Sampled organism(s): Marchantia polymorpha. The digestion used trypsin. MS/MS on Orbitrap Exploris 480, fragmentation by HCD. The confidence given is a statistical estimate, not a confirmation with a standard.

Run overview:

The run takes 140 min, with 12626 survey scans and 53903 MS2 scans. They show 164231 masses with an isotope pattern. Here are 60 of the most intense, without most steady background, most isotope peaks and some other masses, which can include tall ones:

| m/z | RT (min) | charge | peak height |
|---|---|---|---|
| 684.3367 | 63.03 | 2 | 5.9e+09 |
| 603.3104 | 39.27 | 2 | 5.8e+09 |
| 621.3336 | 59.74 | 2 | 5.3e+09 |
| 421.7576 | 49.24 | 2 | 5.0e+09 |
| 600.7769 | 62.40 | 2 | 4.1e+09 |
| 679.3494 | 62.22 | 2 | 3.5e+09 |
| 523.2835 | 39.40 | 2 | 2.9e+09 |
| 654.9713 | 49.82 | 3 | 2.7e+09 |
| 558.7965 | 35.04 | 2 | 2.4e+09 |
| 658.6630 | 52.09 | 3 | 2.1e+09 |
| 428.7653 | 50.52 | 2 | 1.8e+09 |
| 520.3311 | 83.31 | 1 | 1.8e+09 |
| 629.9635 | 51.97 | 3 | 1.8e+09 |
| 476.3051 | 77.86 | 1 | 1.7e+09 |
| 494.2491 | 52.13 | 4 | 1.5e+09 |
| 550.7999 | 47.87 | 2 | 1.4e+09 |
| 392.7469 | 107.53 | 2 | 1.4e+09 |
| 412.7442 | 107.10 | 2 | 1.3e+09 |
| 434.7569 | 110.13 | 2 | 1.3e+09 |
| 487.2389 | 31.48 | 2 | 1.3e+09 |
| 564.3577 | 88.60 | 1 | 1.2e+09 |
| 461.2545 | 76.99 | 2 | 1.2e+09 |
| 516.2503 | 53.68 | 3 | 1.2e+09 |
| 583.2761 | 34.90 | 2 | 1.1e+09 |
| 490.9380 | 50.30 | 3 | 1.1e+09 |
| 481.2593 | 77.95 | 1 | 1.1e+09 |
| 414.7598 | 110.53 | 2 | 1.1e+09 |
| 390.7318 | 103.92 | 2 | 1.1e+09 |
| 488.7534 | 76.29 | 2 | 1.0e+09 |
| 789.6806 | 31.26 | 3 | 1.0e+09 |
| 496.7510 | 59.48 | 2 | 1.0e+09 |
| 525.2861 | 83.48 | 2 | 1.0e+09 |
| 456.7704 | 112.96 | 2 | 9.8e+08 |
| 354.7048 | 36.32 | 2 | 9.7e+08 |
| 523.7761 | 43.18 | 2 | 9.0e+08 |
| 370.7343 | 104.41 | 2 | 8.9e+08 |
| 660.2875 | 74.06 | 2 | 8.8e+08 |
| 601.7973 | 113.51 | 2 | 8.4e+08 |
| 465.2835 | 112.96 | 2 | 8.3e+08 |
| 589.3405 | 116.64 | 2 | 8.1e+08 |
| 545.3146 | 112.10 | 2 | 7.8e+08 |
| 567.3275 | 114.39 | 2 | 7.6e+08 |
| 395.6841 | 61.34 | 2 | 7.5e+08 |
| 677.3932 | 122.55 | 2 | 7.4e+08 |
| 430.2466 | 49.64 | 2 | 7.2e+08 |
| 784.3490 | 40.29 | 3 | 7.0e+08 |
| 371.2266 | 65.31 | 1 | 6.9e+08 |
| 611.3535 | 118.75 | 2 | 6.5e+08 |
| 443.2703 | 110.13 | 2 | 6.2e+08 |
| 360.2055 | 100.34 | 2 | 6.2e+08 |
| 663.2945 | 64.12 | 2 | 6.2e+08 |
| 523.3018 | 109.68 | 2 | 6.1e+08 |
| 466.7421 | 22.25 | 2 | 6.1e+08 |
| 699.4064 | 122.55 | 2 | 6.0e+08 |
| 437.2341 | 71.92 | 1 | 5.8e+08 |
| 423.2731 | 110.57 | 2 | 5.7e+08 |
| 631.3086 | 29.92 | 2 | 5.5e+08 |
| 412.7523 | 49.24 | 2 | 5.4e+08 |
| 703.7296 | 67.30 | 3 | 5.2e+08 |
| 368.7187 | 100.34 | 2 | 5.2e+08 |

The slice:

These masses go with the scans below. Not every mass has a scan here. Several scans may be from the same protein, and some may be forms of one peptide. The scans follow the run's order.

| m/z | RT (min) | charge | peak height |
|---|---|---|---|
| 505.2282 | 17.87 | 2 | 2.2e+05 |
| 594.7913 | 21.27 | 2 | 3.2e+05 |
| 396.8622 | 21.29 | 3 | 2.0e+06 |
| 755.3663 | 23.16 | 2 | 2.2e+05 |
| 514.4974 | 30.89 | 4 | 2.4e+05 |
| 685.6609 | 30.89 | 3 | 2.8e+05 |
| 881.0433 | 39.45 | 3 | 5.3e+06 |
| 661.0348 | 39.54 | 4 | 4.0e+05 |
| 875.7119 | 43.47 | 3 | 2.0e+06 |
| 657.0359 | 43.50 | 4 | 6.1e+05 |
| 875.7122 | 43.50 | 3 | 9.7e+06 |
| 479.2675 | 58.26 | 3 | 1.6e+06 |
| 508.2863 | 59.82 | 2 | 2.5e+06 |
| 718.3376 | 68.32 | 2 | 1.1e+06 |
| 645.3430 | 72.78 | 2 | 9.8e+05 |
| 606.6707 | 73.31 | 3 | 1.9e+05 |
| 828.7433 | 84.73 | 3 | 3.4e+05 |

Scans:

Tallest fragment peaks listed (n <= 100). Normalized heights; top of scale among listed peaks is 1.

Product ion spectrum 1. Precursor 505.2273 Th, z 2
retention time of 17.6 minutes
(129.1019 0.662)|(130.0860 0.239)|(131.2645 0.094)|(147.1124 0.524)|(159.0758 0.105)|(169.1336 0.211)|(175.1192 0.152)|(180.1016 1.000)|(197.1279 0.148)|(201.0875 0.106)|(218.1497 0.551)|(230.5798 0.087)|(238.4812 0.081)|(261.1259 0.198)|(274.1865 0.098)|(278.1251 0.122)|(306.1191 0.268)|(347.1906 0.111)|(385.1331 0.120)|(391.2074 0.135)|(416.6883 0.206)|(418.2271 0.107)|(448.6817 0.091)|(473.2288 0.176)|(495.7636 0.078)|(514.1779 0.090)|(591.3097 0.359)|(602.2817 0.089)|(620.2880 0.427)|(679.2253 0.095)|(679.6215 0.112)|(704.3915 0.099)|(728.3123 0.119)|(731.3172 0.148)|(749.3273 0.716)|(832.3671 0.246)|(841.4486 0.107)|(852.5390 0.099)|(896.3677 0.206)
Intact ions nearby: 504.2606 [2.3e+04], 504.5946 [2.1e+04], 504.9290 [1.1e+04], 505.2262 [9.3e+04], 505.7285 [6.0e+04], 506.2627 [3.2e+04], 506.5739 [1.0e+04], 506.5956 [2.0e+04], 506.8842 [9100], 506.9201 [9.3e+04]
Interpreted peaks: {"129.1019": "y1-H2O", "130.0860": "y1-NH3", "147.1124": "y1", "197.1279": "b2-CH4SO", "218.1497": "y2", "261.1259": "b2", "347.1906": "y3", "416.6883": "y8-CH4SO 2+", "418.2271": "y4", "448.6817": "y8 2+", "473.2288": "precursor-CH4SO 2+", "602.2817": "y6-H2O", "620.2880": "y6", "728.3123": "b7-CH4SO", "731.3172": "y7-H2O", "749.3273": "y7", "832.3671": "y8-CH4SO", "896.3677": "y8"}
Leading candidate: LM[Oxidation]EDSAEAK
Match confidence: confident, 99%
Competing matches: none
Source protein: Uncharacterized protein (AXG93_2175s1180, A0A176W800)

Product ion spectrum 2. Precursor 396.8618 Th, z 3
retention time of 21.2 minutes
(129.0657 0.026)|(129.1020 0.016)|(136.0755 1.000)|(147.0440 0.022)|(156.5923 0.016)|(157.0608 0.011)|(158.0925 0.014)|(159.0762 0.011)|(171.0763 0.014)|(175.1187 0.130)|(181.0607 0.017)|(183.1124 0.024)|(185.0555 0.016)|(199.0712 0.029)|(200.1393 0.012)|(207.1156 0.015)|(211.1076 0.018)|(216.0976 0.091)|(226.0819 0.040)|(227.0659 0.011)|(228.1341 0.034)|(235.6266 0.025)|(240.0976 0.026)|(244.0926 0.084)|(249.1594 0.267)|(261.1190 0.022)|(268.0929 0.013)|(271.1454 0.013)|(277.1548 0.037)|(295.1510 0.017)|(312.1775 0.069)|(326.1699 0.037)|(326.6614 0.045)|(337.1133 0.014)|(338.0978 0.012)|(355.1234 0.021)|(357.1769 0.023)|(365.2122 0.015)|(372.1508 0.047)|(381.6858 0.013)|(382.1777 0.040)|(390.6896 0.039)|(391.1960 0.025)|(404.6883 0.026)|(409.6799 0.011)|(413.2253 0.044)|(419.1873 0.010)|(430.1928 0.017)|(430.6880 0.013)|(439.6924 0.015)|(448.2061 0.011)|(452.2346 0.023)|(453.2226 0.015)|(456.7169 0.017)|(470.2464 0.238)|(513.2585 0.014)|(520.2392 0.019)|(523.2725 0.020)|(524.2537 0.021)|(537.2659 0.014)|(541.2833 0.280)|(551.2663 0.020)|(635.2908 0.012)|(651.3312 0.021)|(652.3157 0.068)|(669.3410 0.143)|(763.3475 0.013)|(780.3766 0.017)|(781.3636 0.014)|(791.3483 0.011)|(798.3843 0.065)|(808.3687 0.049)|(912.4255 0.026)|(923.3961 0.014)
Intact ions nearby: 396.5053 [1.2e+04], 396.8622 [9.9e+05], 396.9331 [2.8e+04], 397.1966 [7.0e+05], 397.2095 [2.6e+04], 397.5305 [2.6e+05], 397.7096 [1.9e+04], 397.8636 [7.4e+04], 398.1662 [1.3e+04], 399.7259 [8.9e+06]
Interpreted peaks: {"129.0657": "int(AG)", "136.0755": "immonium Y", "156.5923": "y2 2+", "158.0925": "y1-NH3", "159.0762": "int(GT)", "175.1187": "y1", "200.1393": "int(LN-CO)", "207.1156": "y3 2+", "216.0976": "int(NE-CO)", "226.0819": "int(NE-H2O)", "228.1341": "int(LN)", "235.6266": "y4 2+", "244.0926": "int(NE)", "249.1594": "a2", "271.1454": "y5 2+", "277.1548": "b2", "295.1510": "y2-NH3", "312.1775": "y2", "326.1699": "y6-H2O 2+", "326.6614": "y6-NH3 2+", "357.1769": "int(LNE)", "372.1508": "int(NEQ)", "390.6896": "y7-H2O 2+", "391.1960": "b3", "413.2253": "y3", "448.2061": "y8-NH3 2+", "452.2346": "y4-H2O", "453.2226": "y4-NH3", "456.7169": "y8 2+", "470.2464": "y4", "513.2585": "y9 2+", "520.2392": "b4", "523.2725": "y5-H2O", "524.2537": "y5-NH3", "541.2833": "y5", "651.3312": "y6-H2O", "652.3157": "y6-NH3", "669.3410": "y6", "780.3766": "y7-H2O", "781.3636": "y7-NH3", "798.3843": "y7", "912.4255": "y8"}
Leading candidate: YLNEQAGTHR
Match confidence: confident, 99%
Competing matches: none
Source protein: protein disulfide-isomerase (AXG93_763s1270, A0A176WRD3)

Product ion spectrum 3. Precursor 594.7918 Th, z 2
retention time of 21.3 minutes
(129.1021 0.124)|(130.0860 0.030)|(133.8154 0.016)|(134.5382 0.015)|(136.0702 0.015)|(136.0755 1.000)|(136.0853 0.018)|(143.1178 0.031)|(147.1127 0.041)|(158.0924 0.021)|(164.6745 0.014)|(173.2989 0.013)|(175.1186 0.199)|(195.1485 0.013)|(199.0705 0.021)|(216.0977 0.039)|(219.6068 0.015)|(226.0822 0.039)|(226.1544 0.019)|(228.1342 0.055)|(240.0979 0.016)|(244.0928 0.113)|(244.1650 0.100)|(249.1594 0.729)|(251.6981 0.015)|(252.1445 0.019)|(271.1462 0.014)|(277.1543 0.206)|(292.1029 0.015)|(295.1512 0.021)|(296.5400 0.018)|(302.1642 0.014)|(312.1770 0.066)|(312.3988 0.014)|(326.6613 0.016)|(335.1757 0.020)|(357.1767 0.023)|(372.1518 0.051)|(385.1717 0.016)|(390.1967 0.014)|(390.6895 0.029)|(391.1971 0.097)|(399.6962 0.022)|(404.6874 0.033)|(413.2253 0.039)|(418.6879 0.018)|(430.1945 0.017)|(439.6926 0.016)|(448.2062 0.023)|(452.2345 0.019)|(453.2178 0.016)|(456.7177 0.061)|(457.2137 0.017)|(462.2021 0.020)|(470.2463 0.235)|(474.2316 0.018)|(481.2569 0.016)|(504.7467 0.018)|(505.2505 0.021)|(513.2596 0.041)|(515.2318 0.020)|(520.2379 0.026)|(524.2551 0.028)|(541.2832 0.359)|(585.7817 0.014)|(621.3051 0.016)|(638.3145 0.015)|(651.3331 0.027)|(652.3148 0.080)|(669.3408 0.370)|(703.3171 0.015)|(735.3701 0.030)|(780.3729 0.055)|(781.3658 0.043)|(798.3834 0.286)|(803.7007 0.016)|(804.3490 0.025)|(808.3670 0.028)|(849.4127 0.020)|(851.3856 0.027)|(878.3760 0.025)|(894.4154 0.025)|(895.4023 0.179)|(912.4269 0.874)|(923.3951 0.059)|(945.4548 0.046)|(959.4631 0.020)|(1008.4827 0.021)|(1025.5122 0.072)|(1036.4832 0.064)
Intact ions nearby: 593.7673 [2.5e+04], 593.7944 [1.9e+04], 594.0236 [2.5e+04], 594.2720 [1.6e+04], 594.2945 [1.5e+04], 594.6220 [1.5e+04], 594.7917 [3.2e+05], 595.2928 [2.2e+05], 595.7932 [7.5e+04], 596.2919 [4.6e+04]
Same neutral mass as scan 2, in a different charge state and at about the same time. Shared peaks include scan 2's y4, y5, y5 2+, y6, y7, y8, y8 2+ and y9 2+.
Interpreted peaks: {"136.0755": "immonium Y", "158.0924": "y1-NH3", "175.1186": "y1", "216.0977": "int(NE-CO)", "226.0822": "int(NE-H2O)", "228.1342": "int(LN)", "244.0928": "int(NE)", "249.1594": "a2", "271.1462": "y5 2+", "277.1543": "b2", "295.1512": "y2-NH3", "312.1770": "y2", "326.6613": "y6-NH3 2+", "335.1757": "y6 2+", "357.1767": "int(LNE)", "372.1518": "int(NEQ)", "390.6895": "y7-H2O 2+", "391.1971": "b3", "399.6962": "y7 2+", "413.2253": "y3", "448.2062": "y8-NH3 2+", "452.2345": "y4-H2O", "453.2178": "y4-NH3", "456.7177": "y8 2+", "470.2463": "y4", "504.7467": "y9-NH3 2+", "505.2505": "y9-NH3 2+ M+1", "513.2596": "y9 2+", "520.2379": "b4", "524.2551": "y5-NH3", "541.2832": "y5", "585.7817": "precursor-H2O 2+", "651.3331": "y6-H2O", "652.3148": "y6-NH3", "669.3408": "y6", "780.3729": "y7-H2O", "798.3834": "y7", "894.4154": "y8-H2O", "895.4023": "y8-NH3", "912.4269": "y8", "1008.4827": "y9-NH3", "1025.5122": "y9"}
Leading candidate: YLNEQAGTHR
Match confidence: confident, 99%
Competing matches: none
Source protein: protein disulfide-isomerase (AXG93_763s1270, A0A176WRD3)
Probable co-eluting peptide: TRTDTDGGKNPTFNEK (3+, m/z 594.29): y1 147.1127, y3 390.1967, b4 474.2316, y5 638.3145, y6 735.3701, b8 804.3490, y7 849.4127

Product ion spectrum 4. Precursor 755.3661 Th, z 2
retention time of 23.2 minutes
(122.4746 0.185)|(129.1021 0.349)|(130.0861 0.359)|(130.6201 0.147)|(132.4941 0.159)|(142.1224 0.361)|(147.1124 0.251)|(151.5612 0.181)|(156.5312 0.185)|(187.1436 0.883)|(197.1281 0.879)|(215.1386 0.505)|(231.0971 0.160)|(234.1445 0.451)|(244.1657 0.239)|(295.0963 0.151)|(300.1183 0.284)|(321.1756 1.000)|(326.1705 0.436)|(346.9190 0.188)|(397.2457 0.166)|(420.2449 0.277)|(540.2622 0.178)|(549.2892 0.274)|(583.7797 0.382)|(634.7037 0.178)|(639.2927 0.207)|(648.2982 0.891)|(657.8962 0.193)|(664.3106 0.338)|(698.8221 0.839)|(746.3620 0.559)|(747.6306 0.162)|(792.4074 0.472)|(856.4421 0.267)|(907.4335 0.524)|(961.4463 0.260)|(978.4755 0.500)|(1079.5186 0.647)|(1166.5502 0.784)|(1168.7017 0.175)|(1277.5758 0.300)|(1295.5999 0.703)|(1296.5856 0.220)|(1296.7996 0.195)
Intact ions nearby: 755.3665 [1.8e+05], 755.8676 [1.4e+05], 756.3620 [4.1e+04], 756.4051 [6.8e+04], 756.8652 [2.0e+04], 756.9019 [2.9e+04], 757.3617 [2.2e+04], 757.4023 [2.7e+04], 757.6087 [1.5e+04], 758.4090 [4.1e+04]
Interpreted peaks: {"129.1021": "y1-H2O", "130.0861": "y1-NH3", "147.1124": "y1", "187.1436": "a2", "197.1281": "b2-H2O", "215.1386": "b2", "231.0971": "int(TE)", "234.1445": "y2", "321.1756": "y3", "326.1705": "b3-H2O", "420.2449": "y4", "540.2622": "y10 2+", "549.2892": "y5", "583.7797": "y11 2+", "639.2927": "y12-H2O 2+", "648.2982": "y12 2+", "664.3106": "y6", "698.8221": "y13 2+", "746.3620": "precursor-H2O 2+", "792.4074": "y7", "907.4335": "y8", "961.4463": "b9", "978.4755": "y9", "1079.5186": "y10", "1166.5502": "y11", "1277.5758": "y12-H2O", "1295.5999": "y12"}
Leading candidate: LTESTADKDEVSSK
Match confidence: confident, 99%
Competing matches: none
Source protein: Uncharacterized protein (AXG93_2175s1180, A0A176W800)

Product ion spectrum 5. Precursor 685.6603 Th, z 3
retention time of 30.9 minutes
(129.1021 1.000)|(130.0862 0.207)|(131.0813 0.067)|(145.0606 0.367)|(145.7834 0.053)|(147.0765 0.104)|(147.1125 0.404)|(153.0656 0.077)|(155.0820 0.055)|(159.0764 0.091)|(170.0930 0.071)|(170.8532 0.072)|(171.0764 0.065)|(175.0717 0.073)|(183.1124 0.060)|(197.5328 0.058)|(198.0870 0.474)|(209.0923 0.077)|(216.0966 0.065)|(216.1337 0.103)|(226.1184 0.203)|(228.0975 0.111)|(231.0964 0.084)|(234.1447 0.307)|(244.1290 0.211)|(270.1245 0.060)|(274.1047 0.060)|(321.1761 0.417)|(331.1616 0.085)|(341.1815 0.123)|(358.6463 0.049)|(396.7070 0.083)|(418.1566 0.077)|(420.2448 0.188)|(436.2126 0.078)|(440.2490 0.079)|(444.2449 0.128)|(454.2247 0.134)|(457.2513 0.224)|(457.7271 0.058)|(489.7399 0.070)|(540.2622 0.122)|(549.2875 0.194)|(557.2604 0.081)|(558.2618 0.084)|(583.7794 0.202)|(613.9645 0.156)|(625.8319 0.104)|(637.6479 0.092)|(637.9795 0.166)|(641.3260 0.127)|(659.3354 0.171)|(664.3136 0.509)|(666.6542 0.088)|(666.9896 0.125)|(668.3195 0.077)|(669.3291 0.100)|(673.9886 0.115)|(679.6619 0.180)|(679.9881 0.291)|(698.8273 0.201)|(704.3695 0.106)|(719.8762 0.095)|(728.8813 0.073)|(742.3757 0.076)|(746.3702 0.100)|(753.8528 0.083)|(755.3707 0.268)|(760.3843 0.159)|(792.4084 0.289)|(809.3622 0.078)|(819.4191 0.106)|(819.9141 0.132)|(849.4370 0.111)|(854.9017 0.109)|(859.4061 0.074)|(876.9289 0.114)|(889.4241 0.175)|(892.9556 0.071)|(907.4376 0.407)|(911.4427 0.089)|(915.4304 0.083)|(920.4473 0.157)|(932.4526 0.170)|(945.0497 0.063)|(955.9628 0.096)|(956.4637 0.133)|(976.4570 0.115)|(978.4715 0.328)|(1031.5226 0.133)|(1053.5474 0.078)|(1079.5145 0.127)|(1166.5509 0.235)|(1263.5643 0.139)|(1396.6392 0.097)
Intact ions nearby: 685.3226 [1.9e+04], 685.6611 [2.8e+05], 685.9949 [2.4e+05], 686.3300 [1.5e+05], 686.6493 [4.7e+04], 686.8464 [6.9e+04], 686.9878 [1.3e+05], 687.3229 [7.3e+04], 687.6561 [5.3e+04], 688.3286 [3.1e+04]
Against scan 4, the neutral mass is about 545.24 Da heavier. The peaks in common include that scan's y7, y8, y9, y10, y10 2+, y11, y11 2+ and y13 2+. Shifted by that mass: scan 4's b2 to 760.3843 (b8 here).
Interpreted peaks: {"129.1021": "y1-H2O", "130.0862": "y1-NH3", "131.0813": "int(SA-CO)", "145.0606": "b2", "147.0765": "int(SS-CO)", "147.1125": "y1", "159.0764": "int(SA)", "175.0717": "int(SS)", "198.0870": "b3-H2O", "216.0966": "b3", "216.1337": "y2-H2O", "231.0964": "int(TE)", "234.1447": "y2", "244.1290": "int(DK)", "274.1047": "int(ASD)", "321.1761": "y3", "331.1616": "int(SDK)", "396.7070": "y7 2+", "418.1566": "b5", "420.2448": "y4", "436.2126": "b9-H2O 2+", "444.2449": "int(SDKL)", "454.2247": "y8 2+", "489.7399": "y9 2+", "540.2622": "y10 2+", "549.2875": "y5", "583.7794": "y11 2+", "613.9645": "y17 3+", "637.6479": "y18 3+", "637.9795": "y18 3+ M+1", "641.3260": "b7-H2O", "659.3354": "b7", "664.3136": "y6", "666.6542": "y19 3+", "666.9896": "y19 3+ M+1", "679.6619": "precursor-H2O 3+", "679.9881": "precursor-NH3 3+", "698.8273": "y13 2+", "742.3757": "b8-H2O", "753.8528": "b15 2+", "755.3707": "y14 2+", "760.3843": "b8", "792.4084": "y7", "809.3622": "b16-H2O 2+", "819.4191": "y15 2+", "819.9141": "y15 2+ M+1", "876.9289": "y16 2+", "889.4241": "b9", "907.4376": "y8", "911.4427": "y17-H2O 2+", "920.4473": "y17 2+", "955.9628": "y18 2+", "956.4637": "y18 2+ M+1", "976.4570": "b10", "978.4715": "y9", "1079.5145": "y10", "1166.5509": "y11", "1263.5643": "b13", "1396.6392": "y13"}
Leading candidate: GSASDKLTESTADKDEVSSK
Match confidence: confident, 99%
Competing matches: none
Source protein: Uncharacterized protein (AXG93_2175s1180, A0A176W800)

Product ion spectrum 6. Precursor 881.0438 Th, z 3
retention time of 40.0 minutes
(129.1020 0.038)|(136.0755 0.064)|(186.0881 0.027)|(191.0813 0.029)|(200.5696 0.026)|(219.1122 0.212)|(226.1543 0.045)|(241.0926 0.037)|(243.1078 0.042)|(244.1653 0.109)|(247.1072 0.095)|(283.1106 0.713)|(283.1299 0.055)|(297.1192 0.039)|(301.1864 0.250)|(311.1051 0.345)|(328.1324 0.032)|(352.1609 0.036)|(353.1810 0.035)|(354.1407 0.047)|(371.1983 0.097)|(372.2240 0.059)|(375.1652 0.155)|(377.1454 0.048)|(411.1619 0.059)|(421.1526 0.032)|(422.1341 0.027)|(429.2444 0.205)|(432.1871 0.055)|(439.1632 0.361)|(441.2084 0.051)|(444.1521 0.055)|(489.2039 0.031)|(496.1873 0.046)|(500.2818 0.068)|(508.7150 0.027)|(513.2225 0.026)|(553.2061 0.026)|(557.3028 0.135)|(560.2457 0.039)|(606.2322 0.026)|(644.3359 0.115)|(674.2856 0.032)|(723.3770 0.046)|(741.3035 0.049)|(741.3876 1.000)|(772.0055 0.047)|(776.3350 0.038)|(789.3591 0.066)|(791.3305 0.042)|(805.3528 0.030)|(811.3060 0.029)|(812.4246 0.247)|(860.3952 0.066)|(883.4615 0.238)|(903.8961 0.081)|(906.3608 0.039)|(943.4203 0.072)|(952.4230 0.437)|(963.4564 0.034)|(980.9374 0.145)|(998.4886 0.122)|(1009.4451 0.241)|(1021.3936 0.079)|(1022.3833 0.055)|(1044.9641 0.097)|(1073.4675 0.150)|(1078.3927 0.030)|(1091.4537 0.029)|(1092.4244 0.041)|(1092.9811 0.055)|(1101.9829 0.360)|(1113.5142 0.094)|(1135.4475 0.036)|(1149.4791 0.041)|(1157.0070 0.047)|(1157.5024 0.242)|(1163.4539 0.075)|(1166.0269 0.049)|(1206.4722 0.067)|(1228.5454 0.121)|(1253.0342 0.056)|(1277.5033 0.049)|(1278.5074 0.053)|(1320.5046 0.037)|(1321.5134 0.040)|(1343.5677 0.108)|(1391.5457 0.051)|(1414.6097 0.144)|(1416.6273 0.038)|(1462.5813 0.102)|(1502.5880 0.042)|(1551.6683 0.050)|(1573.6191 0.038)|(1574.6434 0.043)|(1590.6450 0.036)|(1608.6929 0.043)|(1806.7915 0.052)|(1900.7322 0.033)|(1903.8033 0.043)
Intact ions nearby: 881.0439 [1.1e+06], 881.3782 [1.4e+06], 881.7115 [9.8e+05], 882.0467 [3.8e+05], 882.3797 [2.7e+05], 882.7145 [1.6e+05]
Interpreted peaks: {"129.1020": "y1-H2O", "136.0755": "immonium Y", "186.0881": "int(QG)", "226.1543": "y2-H2O", "243.1078": "int(QGG)", "244.1653": "y2", "247.1072": "b2-CH4SO", "283.1106": "a2", "301.1864": "y3", "311.1051": "b2", "353.1810": "int(GPPT)", "371.1983": "y9 2+", "372.2240": "y4", "375.1652": "b3-CH4SO", "421.1526": "b3-H2O", "422.1341": "b3-NH3", "429.2444": "y5", "432.1871": "b4-CH4SO", "439.1632": "b3", "441.2084": "int(PSGAGA)", "496.1873": "b4", "500.2818": "y6", "553.2061": "b5", "557.3028": "y7", "560.2457": "b6-CH4SO", "606.2322": "b6-H2O", "644.3359": "y8", "674.2856": "b8-CH4SO", "723.3770": "y9-H2O", "741.3876": "y9", "776.3350": "y17 2+", "812.4246": "y10", "883.4615": "y11", "903.8961": "y20 2+", "943.4203": "y21-H2O 2+", "952.4230": "y21 2+", "980.9374": "y22 2+", "998.4886": "y12", "1009.4451": "y23 2+", "1044.9641": "y24 2+", "1073.4675": "y25 2+", "1092.9811": "y26-H2O 2+", "1101.9829": "y26 2+", "1113.5142": "y13", "1135.4475": "b25 2+", "1157.0070": "y27-H2O 2+", "1157.5024": "y27-NH3 2+", "1228.5454": "y14", "1343.5677": "y15", "1414.6097": "y16", "1551.6683": "y17", "1608.6929": "y18", "1806.7915": "y20", "1900.7322": "b20"}
Leading candidate: M[Oxidation]YQGGAGGPPTGHADDDDAAPSGAGAGPK
Match confidence: confident, 99%
Competing matches: none
Source protein: Uncharacterized protein (MARPO_0015s0120, A0A2R6XGV7)

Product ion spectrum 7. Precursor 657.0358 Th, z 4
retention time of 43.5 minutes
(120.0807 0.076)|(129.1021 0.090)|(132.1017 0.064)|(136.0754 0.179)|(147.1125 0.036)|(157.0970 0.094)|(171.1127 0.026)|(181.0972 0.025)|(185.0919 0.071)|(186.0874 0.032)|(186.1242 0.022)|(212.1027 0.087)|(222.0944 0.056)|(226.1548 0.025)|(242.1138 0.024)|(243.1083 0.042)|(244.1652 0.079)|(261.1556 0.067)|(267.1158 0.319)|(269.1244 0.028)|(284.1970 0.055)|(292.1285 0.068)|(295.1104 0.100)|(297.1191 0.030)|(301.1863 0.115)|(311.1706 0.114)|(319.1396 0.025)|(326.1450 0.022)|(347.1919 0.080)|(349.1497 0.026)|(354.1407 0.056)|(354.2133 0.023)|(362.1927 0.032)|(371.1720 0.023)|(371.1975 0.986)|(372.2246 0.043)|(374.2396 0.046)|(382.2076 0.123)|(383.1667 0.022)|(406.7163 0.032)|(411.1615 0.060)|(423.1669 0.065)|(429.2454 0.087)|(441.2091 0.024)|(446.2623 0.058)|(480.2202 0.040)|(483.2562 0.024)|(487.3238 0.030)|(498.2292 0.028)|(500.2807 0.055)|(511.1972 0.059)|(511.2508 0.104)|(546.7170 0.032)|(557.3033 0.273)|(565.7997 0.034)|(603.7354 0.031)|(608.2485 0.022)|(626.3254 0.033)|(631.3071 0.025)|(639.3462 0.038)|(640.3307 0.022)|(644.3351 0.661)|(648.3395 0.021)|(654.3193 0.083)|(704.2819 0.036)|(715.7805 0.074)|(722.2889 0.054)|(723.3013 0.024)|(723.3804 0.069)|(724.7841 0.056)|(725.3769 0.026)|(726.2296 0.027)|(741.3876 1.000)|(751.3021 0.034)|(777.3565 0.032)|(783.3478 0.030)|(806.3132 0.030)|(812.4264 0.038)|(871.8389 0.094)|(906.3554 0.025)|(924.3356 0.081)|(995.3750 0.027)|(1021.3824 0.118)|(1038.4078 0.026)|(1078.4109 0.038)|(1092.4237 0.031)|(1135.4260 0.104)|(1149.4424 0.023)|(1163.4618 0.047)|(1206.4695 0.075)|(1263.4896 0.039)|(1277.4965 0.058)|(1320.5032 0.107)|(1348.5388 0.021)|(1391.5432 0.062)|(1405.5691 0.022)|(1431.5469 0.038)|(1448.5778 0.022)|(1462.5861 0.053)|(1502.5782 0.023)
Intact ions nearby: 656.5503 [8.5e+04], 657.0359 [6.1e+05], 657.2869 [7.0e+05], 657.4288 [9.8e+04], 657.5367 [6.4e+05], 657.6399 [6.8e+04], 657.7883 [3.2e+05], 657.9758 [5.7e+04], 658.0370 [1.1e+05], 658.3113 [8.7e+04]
Relative to scan 6, this peptide measures about 16.00 Da lighter. Shared peaks include scan 6's y4, y5, y6, y7, y8, y9, y9 2+ and y10. Moved by the same mass: scan 6's b2 to 295.1104, b3 to 423.1669.
Interpreted peaks: {"129.1021": "y1-H2O", "136.0754": "immonium Y", "147.1125": "y1", "157.0970": "int(PS-CO)", "185.0919": "int(PS)", "186.0874": "int(QG)", "212.1027": "int(GGP)", "226.1548": "y2-H2O", "242.1138": "int(PSG)", "243.1083": "int(QGG)", "244.1652": "y2", "267.1158": "a2", "292.1285": "int(YQ)", "295.1104": "b2", "301.1863": "y3", "349.1497": "int(YQG)", "354.2133": "y4-H2O", "362.1927": "y9-H2O 2+", "371.1975": "y9 2+", "372.2246": "y4", "406.7163": "y10 2+", "423.1669": "b3", "429.2454": "y5", "441.2091": "int(PSGAGA)", "483.2562": "y6-NH3", "500.2807": "y6", "557.3033": "y7", "608.2485": "b6", "626.3254": "y8-H2O", "644.3351": "y8", "704.2819": "b8-H2O", "722.2889": "b8", "723.3804": "y9-H2O", "741.3876": "y9", "812.4264": "y10", "871.8389": "b18 2+"}
Leading candidate: MYQGGAGGPPTGHADDDDAAPSGAGAGPK
Match confidence: confident, 99%
Competing matches: none
Source protein: Uncharacterized protein (MARPO_0015s0120, A0A2R6XGV7)

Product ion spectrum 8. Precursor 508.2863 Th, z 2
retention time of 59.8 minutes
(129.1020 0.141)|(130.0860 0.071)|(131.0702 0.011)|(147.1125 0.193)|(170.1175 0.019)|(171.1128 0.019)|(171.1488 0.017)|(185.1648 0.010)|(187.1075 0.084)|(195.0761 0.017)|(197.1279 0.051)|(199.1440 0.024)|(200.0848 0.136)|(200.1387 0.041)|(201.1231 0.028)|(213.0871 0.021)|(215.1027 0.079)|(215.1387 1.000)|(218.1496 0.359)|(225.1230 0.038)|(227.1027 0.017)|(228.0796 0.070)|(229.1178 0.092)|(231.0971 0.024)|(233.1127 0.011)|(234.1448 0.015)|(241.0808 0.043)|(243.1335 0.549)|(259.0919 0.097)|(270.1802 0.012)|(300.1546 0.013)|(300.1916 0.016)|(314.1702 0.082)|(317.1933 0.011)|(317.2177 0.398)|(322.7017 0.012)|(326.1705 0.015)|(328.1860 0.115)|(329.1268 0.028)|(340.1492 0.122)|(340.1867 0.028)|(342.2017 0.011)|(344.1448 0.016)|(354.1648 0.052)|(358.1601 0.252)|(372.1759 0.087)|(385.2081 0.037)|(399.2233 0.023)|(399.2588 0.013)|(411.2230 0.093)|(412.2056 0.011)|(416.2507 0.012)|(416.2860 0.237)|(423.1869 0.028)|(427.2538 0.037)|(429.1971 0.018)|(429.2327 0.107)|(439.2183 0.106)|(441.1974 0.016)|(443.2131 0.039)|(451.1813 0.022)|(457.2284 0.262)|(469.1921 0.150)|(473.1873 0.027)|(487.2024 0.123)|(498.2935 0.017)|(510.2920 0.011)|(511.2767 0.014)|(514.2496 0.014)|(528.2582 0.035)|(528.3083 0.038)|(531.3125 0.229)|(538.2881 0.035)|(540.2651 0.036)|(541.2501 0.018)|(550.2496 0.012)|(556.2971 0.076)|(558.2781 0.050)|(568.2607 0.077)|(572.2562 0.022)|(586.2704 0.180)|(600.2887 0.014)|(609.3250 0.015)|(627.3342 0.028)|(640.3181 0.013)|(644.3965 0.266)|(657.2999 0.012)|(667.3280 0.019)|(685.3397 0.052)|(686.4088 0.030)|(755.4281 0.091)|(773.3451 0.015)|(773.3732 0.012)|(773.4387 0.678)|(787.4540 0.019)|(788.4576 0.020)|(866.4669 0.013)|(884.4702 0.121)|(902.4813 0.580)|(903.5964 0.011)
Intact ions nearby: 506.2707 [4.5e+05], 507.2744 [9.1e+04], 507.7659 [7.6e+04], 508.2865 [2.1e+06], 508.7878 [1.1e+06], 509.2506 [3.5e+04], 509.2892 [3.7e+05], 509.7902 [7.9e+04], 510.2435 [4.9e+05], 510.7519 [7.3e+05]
Interpreted peaks: {"129.1020": "y1-H2O", "130.0860": "y1-NH3", "147.1125": "y1", "171.1128": "int(VA)", "171.1488": "int(VV-CO)", "187.1075": "int(DV-CO)", "199.1440": "int(VV)", "200.1387": "y2-H2O", "201.1231": "y2-NH3", "215.1027": "int(DV)", "215.1387": "a2", "218.1496": "y2", "225.1230": "b2-H2O", "229.1178": "int(LD)", "231.0971": "int(EE-CO)", "241.0808": "int(EE-H2O)", "243.1335": "b2", "259.0919": "int(EE)", "270.1802": "int(VVA)", "300.1916": "y3-NH3", "314.1702": "int(DVV)", "317.2177": "y3", "322.7017": "y6 2+", "328.1860": "int(LDV)", "340.1492": "int(ELD-H2O)", "354.1648": "b3-H2O", "358.1601": "int(ELD)", "372.1759": "b3", "385.2081": "int(DVVA)", "399.2588": "y4-NH3", "416.2860": "y4", "427.2538": "int(LDVV)", "457.2284": "int(ELDV)", "487.2024": "int(EELD)", "531.3125": "y5", "600.2887": "b5", "644.3965": "y6", "755.4281": "y7-H2O", "773.4387": "y7", "884.4702": "y8-H2O", "902.4813": "y8"}
Leading candidate: IEELDVVAK
Match confidence: confident, 99%
Competing matches: none
Source protein: protein disulfide-isomerase (AXG93_763s1270, A0A176WRD3)

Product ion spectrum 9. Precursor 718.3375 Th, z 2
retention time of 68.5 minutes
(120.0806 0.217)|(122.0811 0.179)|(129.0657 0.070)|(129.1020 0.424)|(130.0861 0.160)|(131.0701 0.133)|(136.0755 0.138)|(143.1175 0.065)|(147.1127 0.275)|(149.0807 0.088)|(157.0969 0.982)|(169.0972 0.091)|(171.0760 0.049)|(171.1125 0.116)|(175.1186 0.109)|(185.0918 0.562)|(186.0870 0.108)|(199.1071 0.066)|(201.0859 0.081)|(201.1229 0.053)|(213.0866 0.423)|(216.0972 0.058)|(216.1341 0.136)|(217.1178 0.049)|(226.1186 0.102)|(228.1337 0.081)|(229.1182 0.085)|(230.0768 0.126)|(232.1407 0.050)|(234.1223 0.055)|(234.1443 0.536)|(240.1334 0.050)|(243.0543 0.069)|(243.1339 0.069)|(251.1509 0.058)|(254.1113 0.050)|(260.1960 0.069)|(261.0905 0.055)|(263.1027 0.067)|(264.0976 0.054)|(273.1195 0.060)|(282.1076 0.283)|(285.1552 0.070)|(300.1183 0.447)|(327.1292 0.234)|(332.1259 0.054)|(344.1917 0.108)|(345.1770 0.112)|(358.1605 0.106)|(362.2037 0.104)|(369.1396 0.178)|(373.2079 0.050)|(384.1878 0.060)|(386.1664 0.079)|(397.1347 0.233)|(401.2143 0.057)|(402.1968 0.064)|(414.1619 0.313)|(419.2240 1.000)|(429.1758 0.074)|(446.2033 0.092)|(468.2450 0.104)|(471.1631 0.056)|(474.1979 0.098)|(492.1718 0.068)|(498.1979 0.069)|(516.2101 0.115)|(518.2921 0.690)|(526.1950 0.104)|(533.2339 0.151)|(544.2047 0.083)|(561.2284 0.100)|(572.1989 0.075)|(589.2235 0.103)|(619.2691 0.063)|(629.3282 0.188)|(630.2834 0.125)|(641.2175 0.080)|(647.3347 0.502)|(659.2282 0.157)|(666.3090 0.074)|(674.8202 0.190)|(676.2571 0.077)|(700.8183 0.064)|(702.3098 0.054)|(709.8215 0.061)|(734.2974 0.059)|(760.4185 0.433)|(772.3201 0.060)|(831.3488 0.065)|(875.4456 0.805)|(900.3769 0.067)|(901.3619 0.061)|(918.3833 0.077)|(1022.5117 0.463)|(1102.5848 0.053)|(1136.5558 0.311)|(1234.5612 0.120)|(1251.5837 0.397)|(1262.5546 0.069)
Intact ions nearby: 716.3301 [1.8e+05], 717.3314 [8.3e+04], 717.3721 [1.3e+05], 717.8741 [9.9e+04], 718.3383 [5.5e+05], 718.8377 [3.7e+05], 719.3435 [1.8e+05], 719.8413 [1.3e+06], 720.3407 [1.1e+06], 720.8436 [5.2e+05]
Interpreted peaks: {"120.0806": "immonium F", "129.1020": "y1-H2O", "130.0861": "y1-NH3", "147.1127": "y1", "157.0969": "a2", "185.0918": "b2", "186.0870": "int(GQ)", "201.1229": "int(DL-CO)", "213.0866": "int(PD)", "216.0972": "int(QS)", "216.1341": "y2-H2O", "217.1178": "y2-NH3", "229.1182": "int(DL)", "230.0768": "int(DN)", "234.1443": "y2", "243.1339": "int(LE)", "263.1027": "int(FD)", "273.1195": "int(GQS)", "282.1076": "b3-H2O", "285.1552": "int(VGQ)", "300.1183": "b3", "327.1292": "int(PDN)", "344.1917": "y3-H2O", "345.1770": "y3-NH3", "358.1605": "int(DLE)", "362.2037": "y3", "386.1664": "a4", "397.1347": "b4-NH3", "401.2143": "y4-H2O", "402.1968": "y4-NH3", "414.1619": "b4", "419.2240": "y4", "474.1979": "int(PDNF)", "492.1718": "int(DNFD)", "518.2921": "y5", "533.2339": "a5", "544.2047": "b5-NH3", "561.2284": "b5", "589.2235": "int(PDNFD)", "629.3282": "y6-H2O", "647.3347": "y6", "659.2282": "b6-NH3", "666.3090": "y12-NH3 2+", "674.8202": "y12 2+", "676.2571": "b6", "702.3098": "int(PDNFDL)", "709.8215": "precursor-NH3 2+", "760.4185": "y7", "772.3201": "b7-NH3", "875.4456": "y8", "900.3769": "b8-H2O", "901.3619": "b8-NH3", "918.3833": "b8", "1022.5117": "y9", "1136.5558": "y10", "1234.5612": "y11-NH3", "1251.5837": "y11"}
Leading candidate: SPDNFDLEVGQSK
Match confidence: confident, 99%
Competing matches: none
Source protein: protein disulfide-isomerase (AXG93_763s1270, A0A176WRD3)

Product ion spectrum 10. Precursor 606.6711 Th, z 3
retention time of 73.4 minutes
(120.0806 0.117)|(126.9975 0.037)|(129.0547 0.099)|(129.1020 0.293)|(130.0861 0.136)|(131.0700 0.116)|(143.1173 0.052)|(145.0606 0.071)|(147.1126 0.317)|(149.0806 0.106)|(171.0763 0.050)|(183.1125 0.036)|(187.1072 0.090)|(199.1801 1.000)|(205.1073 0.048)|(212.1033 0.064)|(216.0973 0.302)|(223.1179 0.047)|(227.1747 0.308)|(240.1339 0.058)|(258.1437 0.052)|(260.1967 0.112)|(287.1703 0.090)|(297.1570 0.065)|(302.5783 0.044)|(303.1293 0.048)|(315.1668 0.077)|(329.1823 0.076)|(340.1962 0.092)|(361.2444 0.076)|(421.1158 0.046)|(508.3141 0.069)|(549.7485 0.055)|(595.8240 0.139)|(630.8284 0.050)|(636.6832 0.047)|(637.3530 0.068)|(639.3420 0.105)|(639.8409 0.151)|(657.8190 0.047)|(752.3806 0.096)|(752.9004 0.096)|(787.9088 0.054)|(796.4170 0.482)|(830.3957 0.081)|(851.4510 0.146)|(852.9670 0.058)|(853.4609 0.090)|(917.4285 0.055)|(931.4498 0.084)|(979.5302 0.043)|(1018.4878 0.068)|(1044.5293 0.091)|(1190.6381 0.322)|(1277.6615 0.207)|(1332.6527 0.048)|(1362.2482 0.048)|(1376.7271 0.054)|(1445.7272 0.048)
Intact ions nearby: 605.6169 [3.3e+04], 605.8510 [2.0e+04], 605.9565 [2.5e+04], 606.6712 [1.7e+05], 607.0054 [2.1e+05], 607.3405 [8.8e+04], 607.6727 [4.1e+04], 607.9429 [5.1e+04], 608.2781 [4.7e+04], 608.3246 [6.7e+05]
Interpreted peaks: {"120.0806": "immonium F", "129.1020": "y1-H2O", "130.0861": "y1-NH3", "145.0606": "int(SG)", "147.1126": "y1", "187.1072": "int(VS)", "199.1801": "a2", "212.1033": "int(PN)", "216.0973": "int(SGA)", "227.1747": "b2", "240.1339": "int(LSG-H2O)", "258.1437": "int(LSG)", "260.1967": "y2", "315.1668": "int(SGAV)", "329.1823": "int(LSGA)", "340.1962": "int(PNK)", "361.2444": "y3", "508.3141": "y4", "595.8240": "y10 2+", "630.8284": "y11-NH3 2+", "637.3530": "y5", "639.3420": "y11 2+", "639.8409": "y11 2+ M+1", "752.3806": "y6", "752.9004": "y14 2+", "787.9088": "y15-NH3 2+", "796.4170": "y15 2+", "851.4510": "y7", "852.9670": "y16 2+", "853.4609": "y16 2+ M+1", "979.5302": "y8", "1190.6381": "y10", "1277.6615": "y11", "1376.7271": "y12"}
Leading candidate: ILSGAVSPNKVDEFTIK
Match confidence: confident, 99%
Competing matches: none
Source protein: protein disulfide-isomerase (AXG93_763s1270, A0A176WRD3)

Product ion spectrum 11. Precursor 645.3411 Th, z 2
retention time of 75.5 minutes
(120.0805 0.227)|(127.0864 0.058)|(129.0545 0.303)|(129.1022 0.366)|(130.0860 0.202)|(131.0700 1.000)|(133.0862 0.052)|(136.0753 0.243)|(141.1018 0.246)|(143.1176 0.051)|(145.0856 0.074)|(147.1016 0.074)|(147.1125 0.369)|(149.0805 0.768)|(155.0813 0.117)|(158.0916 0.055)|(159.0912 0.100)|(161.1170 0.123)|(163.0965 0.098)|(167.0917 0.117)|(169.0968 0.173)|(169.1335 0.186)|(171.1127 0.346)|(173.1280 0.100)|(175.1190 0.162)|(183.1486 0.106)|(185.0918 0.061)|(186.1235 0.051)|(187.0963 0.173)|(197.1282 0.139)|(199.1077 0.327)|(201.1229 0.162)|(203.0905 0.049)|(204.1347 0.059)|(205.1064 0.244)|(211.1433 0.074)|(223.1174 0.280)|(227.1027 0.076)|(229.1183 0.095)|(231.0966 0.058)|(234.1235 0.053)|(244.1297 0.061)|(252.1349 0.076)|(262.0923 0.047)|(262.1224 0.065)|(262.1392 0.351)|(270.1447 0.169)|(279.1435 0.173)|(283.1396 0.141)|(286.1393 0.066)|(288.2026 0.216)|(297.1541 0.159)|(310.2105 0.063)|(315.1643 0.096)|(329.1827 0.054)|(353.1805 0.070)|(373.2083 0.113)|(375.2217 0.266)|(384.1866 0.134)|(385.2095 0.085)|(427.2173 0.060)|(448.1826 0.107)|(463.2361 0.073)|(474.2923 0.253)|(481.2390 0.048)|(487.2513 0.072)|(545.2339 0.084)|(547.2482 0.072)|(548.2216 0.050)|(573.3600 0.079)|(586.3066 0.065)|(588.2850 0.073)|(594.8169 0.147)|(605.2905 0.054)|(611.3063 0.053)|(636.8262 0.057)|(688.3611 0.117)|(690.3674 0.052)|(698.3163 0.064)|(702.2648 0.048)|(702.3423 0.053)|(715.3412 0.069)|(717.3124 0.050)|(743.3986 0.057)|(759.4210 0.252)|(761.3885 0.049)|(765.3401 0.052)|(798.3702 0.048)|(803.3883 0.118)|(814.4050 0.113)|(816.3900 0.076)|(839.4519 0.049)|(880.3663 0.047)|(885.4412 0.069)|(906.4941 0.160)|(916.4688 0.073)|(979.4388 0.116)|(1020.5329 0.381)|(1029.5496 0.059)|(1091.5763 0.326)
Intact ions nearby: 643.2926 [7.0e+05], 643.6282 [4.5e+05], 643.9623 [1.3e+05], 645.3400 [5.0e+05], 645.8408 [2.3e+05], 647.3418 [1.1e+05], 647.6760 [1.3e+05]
Interpreted peaks: {"120.0805": "immonium F", "129.1022": "y1-H2O", "130.0860": "y1-NH3", "147.1125": "y1", "171.1127": "a2", "199.1077": "b2", "244.1297": "y2-H2O", "252.1349": "b3-H2O", "262.1392": "y2", "270.1447": "b3", "283.1396": "int(PAN)", "286.1393": "int(DAV)", "375.2217": "y3", "384.1866": "b4", "385.2095": "int(DAVV)", "448.1826": "int(ANFD)", "474.2923": "y4", "545.2339": "int(PANFD)", "573.3600": "y5", "586.3066": "y11-NH3 2+", "594.8169": "y11 2+", "636.8262": "precursor-NH3 2+", "717.3124": "b7", "759.4210": "y7", "798.3702": "b8-H2O", "816.3900": "b8", "906.4941": "y8", "1020.5329": "y9", "1091.5763": "y10"}
Leading candidate: TPANFDAVVLDK
Match confidence: confident, 99%
Competing matches: none
Source protein: protein disulfide-isomerase (AXG93_763s1270, A0A176WRD3)

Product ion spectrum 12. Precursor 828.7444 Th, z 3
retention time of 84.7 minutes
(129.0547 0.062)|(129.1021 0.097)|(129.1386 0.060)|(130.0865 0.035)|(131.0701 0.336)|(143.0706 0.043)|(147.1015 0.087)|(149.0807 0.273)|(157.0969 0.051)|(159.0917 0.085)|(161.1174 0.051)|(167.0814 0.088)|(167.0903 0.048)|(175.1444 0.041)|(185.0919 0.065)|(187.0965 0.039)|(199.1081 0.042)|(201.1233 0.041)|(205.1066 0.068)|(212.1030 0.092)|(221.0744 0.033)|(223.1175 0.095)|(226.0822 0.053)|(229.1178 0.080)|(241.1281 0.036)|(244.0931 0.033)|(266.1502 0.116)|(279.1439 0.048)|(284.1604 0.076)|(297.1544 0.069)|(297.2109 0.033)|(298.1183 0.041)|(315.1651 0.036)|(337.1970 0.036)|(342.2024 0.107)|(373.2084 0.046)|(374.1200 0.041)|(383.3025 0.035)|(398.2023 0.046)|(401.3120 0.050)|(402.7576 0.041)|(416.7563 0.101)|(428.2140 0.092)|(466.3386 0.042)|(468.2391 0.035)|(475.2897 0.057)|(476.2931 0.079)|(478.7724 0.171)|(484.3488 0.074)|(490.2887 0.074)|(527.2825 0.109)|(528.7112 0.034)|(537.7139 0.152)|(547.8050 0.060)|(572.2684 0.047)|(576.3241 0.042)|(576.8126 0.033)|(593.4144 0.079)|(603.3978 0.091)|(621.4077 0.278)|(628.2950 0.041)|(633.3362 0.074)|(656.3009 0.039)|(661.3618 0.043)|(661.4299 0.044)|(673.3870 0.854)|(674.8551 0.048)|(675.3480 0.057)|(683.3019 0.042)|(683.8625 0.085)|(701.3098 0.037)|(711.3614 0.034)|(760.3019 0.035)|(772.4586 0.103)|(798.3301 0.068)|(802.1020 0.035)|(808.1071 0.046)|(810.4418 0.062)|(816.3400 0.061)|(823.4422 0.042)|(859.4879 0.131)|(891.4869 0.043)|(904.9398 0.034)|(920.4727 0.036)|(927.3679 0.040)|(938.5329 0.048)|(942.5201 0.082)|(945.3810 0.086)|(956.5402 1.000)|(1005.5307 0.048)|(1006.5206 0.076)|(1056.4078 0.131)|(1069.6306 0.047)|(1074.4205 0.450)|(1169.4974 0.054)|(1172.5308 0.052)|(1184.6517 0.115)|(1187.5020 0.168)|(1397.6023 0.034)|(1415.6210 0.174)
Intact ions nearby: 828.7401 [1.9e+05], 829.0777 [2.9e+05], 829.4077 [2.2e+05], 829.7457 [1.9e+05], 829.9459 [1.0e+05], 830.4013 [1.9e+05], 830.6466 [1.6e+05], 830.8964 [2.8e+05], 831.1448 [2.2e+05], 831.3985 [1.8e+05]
Interpreted peaks: {"129.1021": "y1-H2O", "130.0865": "y1-NH3", "157.0969": "int(PS-CO)", "167.0814": "int(PS-H2O)", "185.0919": "int(PS)", "199.1081": "int(PT)", "201.1233": "int(LD-CO)", "226.0822": "b2-H2O", "229.1178": "int(LD)", "244.0931": "b2", "266.1502": "int(PSV-H2O)", "284.1604": "int(PSV)", "337.1970": "y6 2+", "342.2024": "int(ILD)", "374.1200": "int(EED)", "428.2140": "int(PTTQ)", "475.2897": "y4", "478.7724": "y9 2+", "527.2825": "int(PTTQV)", "528.7112": "b9-H2O 2+", "537.7139": "b9 2+", "572.2684": "b5", "673.3870": "y6", "683.3019": "b6-H2O", "701.3098": "b6", "772.4586": "y7", "798.3301": "b7-H2O", "816.3400": "b7", "859.4879": "y8", "927.3679": "b8-H2O", "938.5329": "y9-H2O", "945.3810": "b8", "956.5402": "y9", "1056.4078": "b9-H2O", "1069.6306": "y10", "1074.4205": "b9", "1169.4974": "b10-H2O", "1184.6517": "y11", "1187.5020": "b10", "1397.6023": "b12-H2O", "1415.6210": "b12"}
Leading candidate: ENAKEEDEEILDLPSVPTTQVK
Match confidence: confident, 99%
Competing matches: none
Source protein: Uncharacterized protein (AXG93_2175s1180, A0A176W800)

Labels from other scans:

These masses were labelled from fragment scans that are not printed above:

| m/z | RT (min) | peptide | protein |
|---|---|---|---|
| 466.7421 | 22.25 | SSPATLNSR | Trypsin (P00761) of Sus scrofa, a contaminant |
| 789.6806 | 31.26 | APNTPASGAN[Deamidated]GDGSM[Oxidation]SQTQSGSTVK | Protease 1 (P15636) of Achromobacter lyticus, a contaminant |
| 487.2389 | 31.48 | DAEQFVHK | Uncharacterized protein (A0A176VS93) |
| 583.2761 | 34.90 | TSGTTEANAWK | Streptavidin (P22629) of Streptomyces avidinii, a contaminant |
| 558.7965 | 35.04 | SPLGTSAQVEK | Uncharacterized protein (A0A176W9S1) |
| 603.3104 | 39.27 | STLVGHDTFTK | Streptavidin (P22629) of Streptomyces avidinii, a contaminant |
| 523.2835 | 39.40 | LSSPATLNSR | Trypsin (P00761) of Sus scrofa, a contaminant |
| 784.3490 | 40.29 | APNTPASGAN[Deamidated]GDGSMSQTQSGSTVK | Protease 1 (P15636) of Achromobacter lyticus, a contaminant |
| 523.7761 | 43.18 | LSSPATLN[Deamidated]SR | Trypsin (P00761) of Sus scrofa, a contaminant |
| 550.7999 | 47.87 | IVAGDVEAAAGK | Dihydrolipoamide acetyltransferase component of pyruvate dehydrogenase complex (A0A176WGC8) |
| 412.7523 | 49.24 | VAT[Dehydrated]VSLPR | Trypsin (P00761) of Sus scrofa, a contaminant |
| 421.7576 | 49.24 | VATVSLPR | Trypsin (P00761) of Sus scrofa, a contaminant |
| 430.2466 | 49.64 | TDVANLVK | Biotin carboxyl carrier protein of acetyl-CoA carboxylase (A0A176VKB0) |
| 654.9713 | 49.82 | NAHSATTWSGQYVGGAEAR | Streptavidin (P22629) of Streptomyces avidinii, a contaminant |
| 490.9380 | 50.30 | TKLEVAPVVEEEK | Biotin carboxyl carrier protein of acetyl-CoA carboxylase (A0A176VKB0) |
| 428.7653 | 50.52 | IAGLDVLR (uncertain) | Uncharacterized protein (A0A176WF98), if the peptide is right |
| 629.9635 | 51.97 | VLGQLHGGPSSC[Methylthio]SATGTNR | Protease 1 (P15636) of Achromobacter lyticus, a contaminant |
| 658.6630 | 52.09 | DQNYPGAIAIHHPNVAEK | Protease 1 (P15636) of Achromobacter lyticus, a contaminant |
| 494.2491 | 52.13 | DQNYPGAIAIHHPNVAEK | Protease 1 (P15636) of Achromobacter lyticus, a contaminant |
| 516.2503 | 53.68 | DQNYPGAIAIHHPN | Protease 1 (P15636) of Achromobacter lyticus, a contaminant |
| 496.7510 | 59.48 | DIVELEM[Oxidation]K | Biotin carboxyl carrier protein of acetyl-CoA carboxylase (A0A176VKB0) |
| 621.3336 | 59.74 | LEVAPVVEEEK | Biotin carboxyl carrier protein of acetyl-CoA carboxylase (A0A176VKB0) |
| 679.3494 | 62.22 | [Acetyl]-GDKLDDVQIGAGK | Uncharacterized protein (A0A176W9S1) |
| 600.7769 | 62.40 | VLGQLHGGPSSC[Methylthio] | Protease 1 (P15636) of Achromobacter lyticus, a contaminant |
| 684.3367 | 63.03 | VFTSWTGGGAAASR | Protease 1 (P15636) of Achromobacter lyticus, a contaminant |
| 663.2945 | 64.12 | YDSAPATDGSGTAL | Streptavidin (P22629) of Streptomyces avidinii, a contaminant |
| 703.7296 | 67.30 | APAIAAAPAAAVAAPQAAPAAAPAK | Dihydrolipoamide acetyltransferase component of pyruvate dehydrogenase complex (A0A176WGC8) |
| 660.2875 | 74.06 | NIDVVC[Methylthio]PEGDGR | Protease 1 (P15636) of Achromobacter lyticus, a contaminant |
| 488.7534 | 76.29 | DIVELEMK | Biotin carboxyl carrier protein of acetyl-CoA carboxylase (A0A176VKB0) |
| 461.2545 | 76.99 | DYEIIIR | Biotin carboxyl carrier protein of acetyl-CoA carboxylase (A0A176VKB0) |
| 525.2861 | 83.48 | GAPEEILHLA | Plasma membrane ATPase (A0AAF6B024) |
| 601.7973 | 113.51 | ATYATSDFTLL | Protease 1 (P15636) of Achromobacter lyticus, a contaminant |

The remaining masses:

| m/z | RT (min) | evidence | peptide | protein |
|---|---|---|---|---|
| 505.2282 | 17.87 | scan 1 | LM[Oxidation]EDSAEAK | Uncharacterized protein (A0A176W800) |
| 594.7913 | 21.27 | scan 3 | YLNEQAGTHR | protein disulfide-isomerase (A0A176WRD3) |
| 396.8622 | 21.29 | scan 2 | YLNEQAGTHR | protein disulfide-isomerase (A0A176WRD3) |
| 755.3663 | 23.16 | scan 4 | LTESTADKDEVSSK | Uncharacterized protein (A0A176W800) |
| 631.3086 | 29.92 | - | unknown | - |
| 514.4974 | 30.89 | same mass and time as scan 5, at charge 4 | GSASDKLTESTADKDEVSSK | Uncharacterized protein (A0A176W800) |
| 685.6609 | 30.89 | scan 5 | GSASDKLTESTADKDEVSSK | Uncharacterized protein (A0A176W800) |
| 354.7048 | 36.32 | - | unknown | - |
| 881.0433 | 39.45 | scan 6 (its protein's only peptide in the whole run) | M[Oxidation]YQGGAGGPPTGHADDDDAAPSGAGAGPK | Uncharacterized protein (A0A2R6XGV7) (rests on one peptide) |
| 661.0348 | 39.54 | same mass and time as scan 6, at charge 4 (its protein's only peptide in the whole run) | M[Oxidation]YQGGAGGPPTGHADDDDAAPSGAGAGPK | Uncharacterized protein (A0A2R6XGV7) (rests on one peptide) |
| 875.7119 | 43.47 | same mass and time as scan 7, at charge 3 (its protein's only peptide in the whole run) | MYQGGAGGPPTGHADDDDAAPSGAGAGPK | Uncharacterized protein (A0A2R6XGV7) (rests on one peptide) |
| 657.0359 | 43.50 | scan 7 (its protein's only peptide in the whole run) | MYQGGAGGPPTGHADDDDAAPSGAGAGPK | Uncharacterized protein (A0A2R6XGV7) (rests on one peptide) |
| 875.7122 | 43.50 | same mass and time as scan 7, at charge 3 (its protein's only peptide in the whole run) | MYQGGAGGPPTGHADDDDAAPSGAGAGPK | Uncharacterized protein (A0A2R6XGV7) (rests on one peptide) |
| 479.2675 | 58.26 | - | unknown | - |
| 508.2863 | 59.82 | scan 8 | IEELDVVAK | protein disulfide-isomerase (A0A176WRD3) |
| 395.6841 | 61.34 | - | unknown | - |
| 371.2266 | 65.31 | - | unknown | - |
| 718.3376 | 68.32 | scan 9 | SPDNFDLEVGQSK | protein disulfide-isomerase (A0A176WRD3) |
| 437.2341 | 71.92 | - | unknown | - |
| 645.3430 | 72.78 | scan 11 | TPANFDAVVLDK | protein disulfide-isomerase (A0A176WRD3) |
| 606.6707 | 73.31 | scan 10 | ILSGAVSPNKVDEFTIK | protein disulfide-isomerase (A0A176WRD3) |
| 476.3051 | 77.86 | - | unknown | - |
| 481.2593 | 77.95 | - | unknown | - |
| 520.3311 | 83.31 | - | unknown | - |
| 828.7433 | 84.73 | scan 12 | ENAKEEDEEILDLPSVPTTQVK | Uncharacterized protein (A0A176W800) |
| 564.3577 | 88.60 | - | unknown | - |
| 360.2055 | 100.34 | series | likely a PEG-type polymer or detergent, in a series with steps of C2H4O | - |
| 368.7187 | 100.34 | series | likely a PEG-type polymer or detergent, in a series with steps of C2H4O | - |
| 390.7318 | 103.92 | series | likely a PEG-type polymer or detergent, in a series with steps of C2H4O | - |
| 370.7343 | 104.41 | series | likely a PEG-type polymer or detergent, in a series with steps of C2H4O | - |
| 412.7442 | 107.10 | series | likely a PEG-type polymer or detergent, in a series with steps of C2H4O | - |
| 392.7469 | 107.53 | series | likely a PEG-type polymer or detergent, in a series with steps of C2H4O | - |
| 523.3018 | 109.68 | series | likely a PEG-type polymer or detergent, in a series with steps of C2H4O | - |
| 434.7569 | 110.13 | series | likely a PEG-type polymer or detergent, in a series with steps of C2H4O | - |
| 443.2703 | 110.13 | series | likely a PEG-type polymer or detergent, in a series with steps of C2H4O | - |
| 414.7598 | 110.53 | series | likely a PEG-type polymer or detergent, in a series with steps of C2H4O | - |
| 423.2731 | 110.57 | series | likely a PEG-type polymer or detergent, in a series with steps of C2H4O | - |
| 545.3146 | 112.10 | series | likely a PEG-type polymer or detergent, in a series with steps of C2H4O | - |
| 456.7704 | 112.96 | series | likely a PEG-type polymer or detergent, in a series with steps of C2H4O | - |
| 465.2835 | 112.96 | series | likely a PEG-type polymer or detergent, in a series with steps of C2H4O | - |
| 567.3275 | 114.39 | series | likely a PEG-type polymer or detergent, in a series with steps of C2H4O | - |
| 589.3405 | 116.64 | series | likely a PEG-type polymer or detergent, in a series with steps of C2H4O | - |
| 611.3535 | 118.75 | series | likely a PEG-type polymer or detergent, in a series with steps of C2H4O | - |
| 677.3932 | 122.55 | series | likely a PEG-type polymer or detergent, in a series with steps of C2H4O | - |
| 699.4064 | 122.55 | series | likely a PEG-type polymer or detergent, in a series with steps of C2H4O | - |

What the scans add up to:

- Scans 1, 4, 5 and 12: 4 peptides of Uncharacterized protein (AXG93_2175s1180, A0A176W800). These scans cover residues 149-157, 243-262 and 269-290 of its 312 residues.
- Scans 2, 3, 8, 9, 10 and 11: 5 peptides of protein disulfide-isomerase (AXG93_763s1270, A0A176WRD3). These scans cover residues 33-45, 151-162, 248-257, 270-278 and 338-354 of its 365 residues.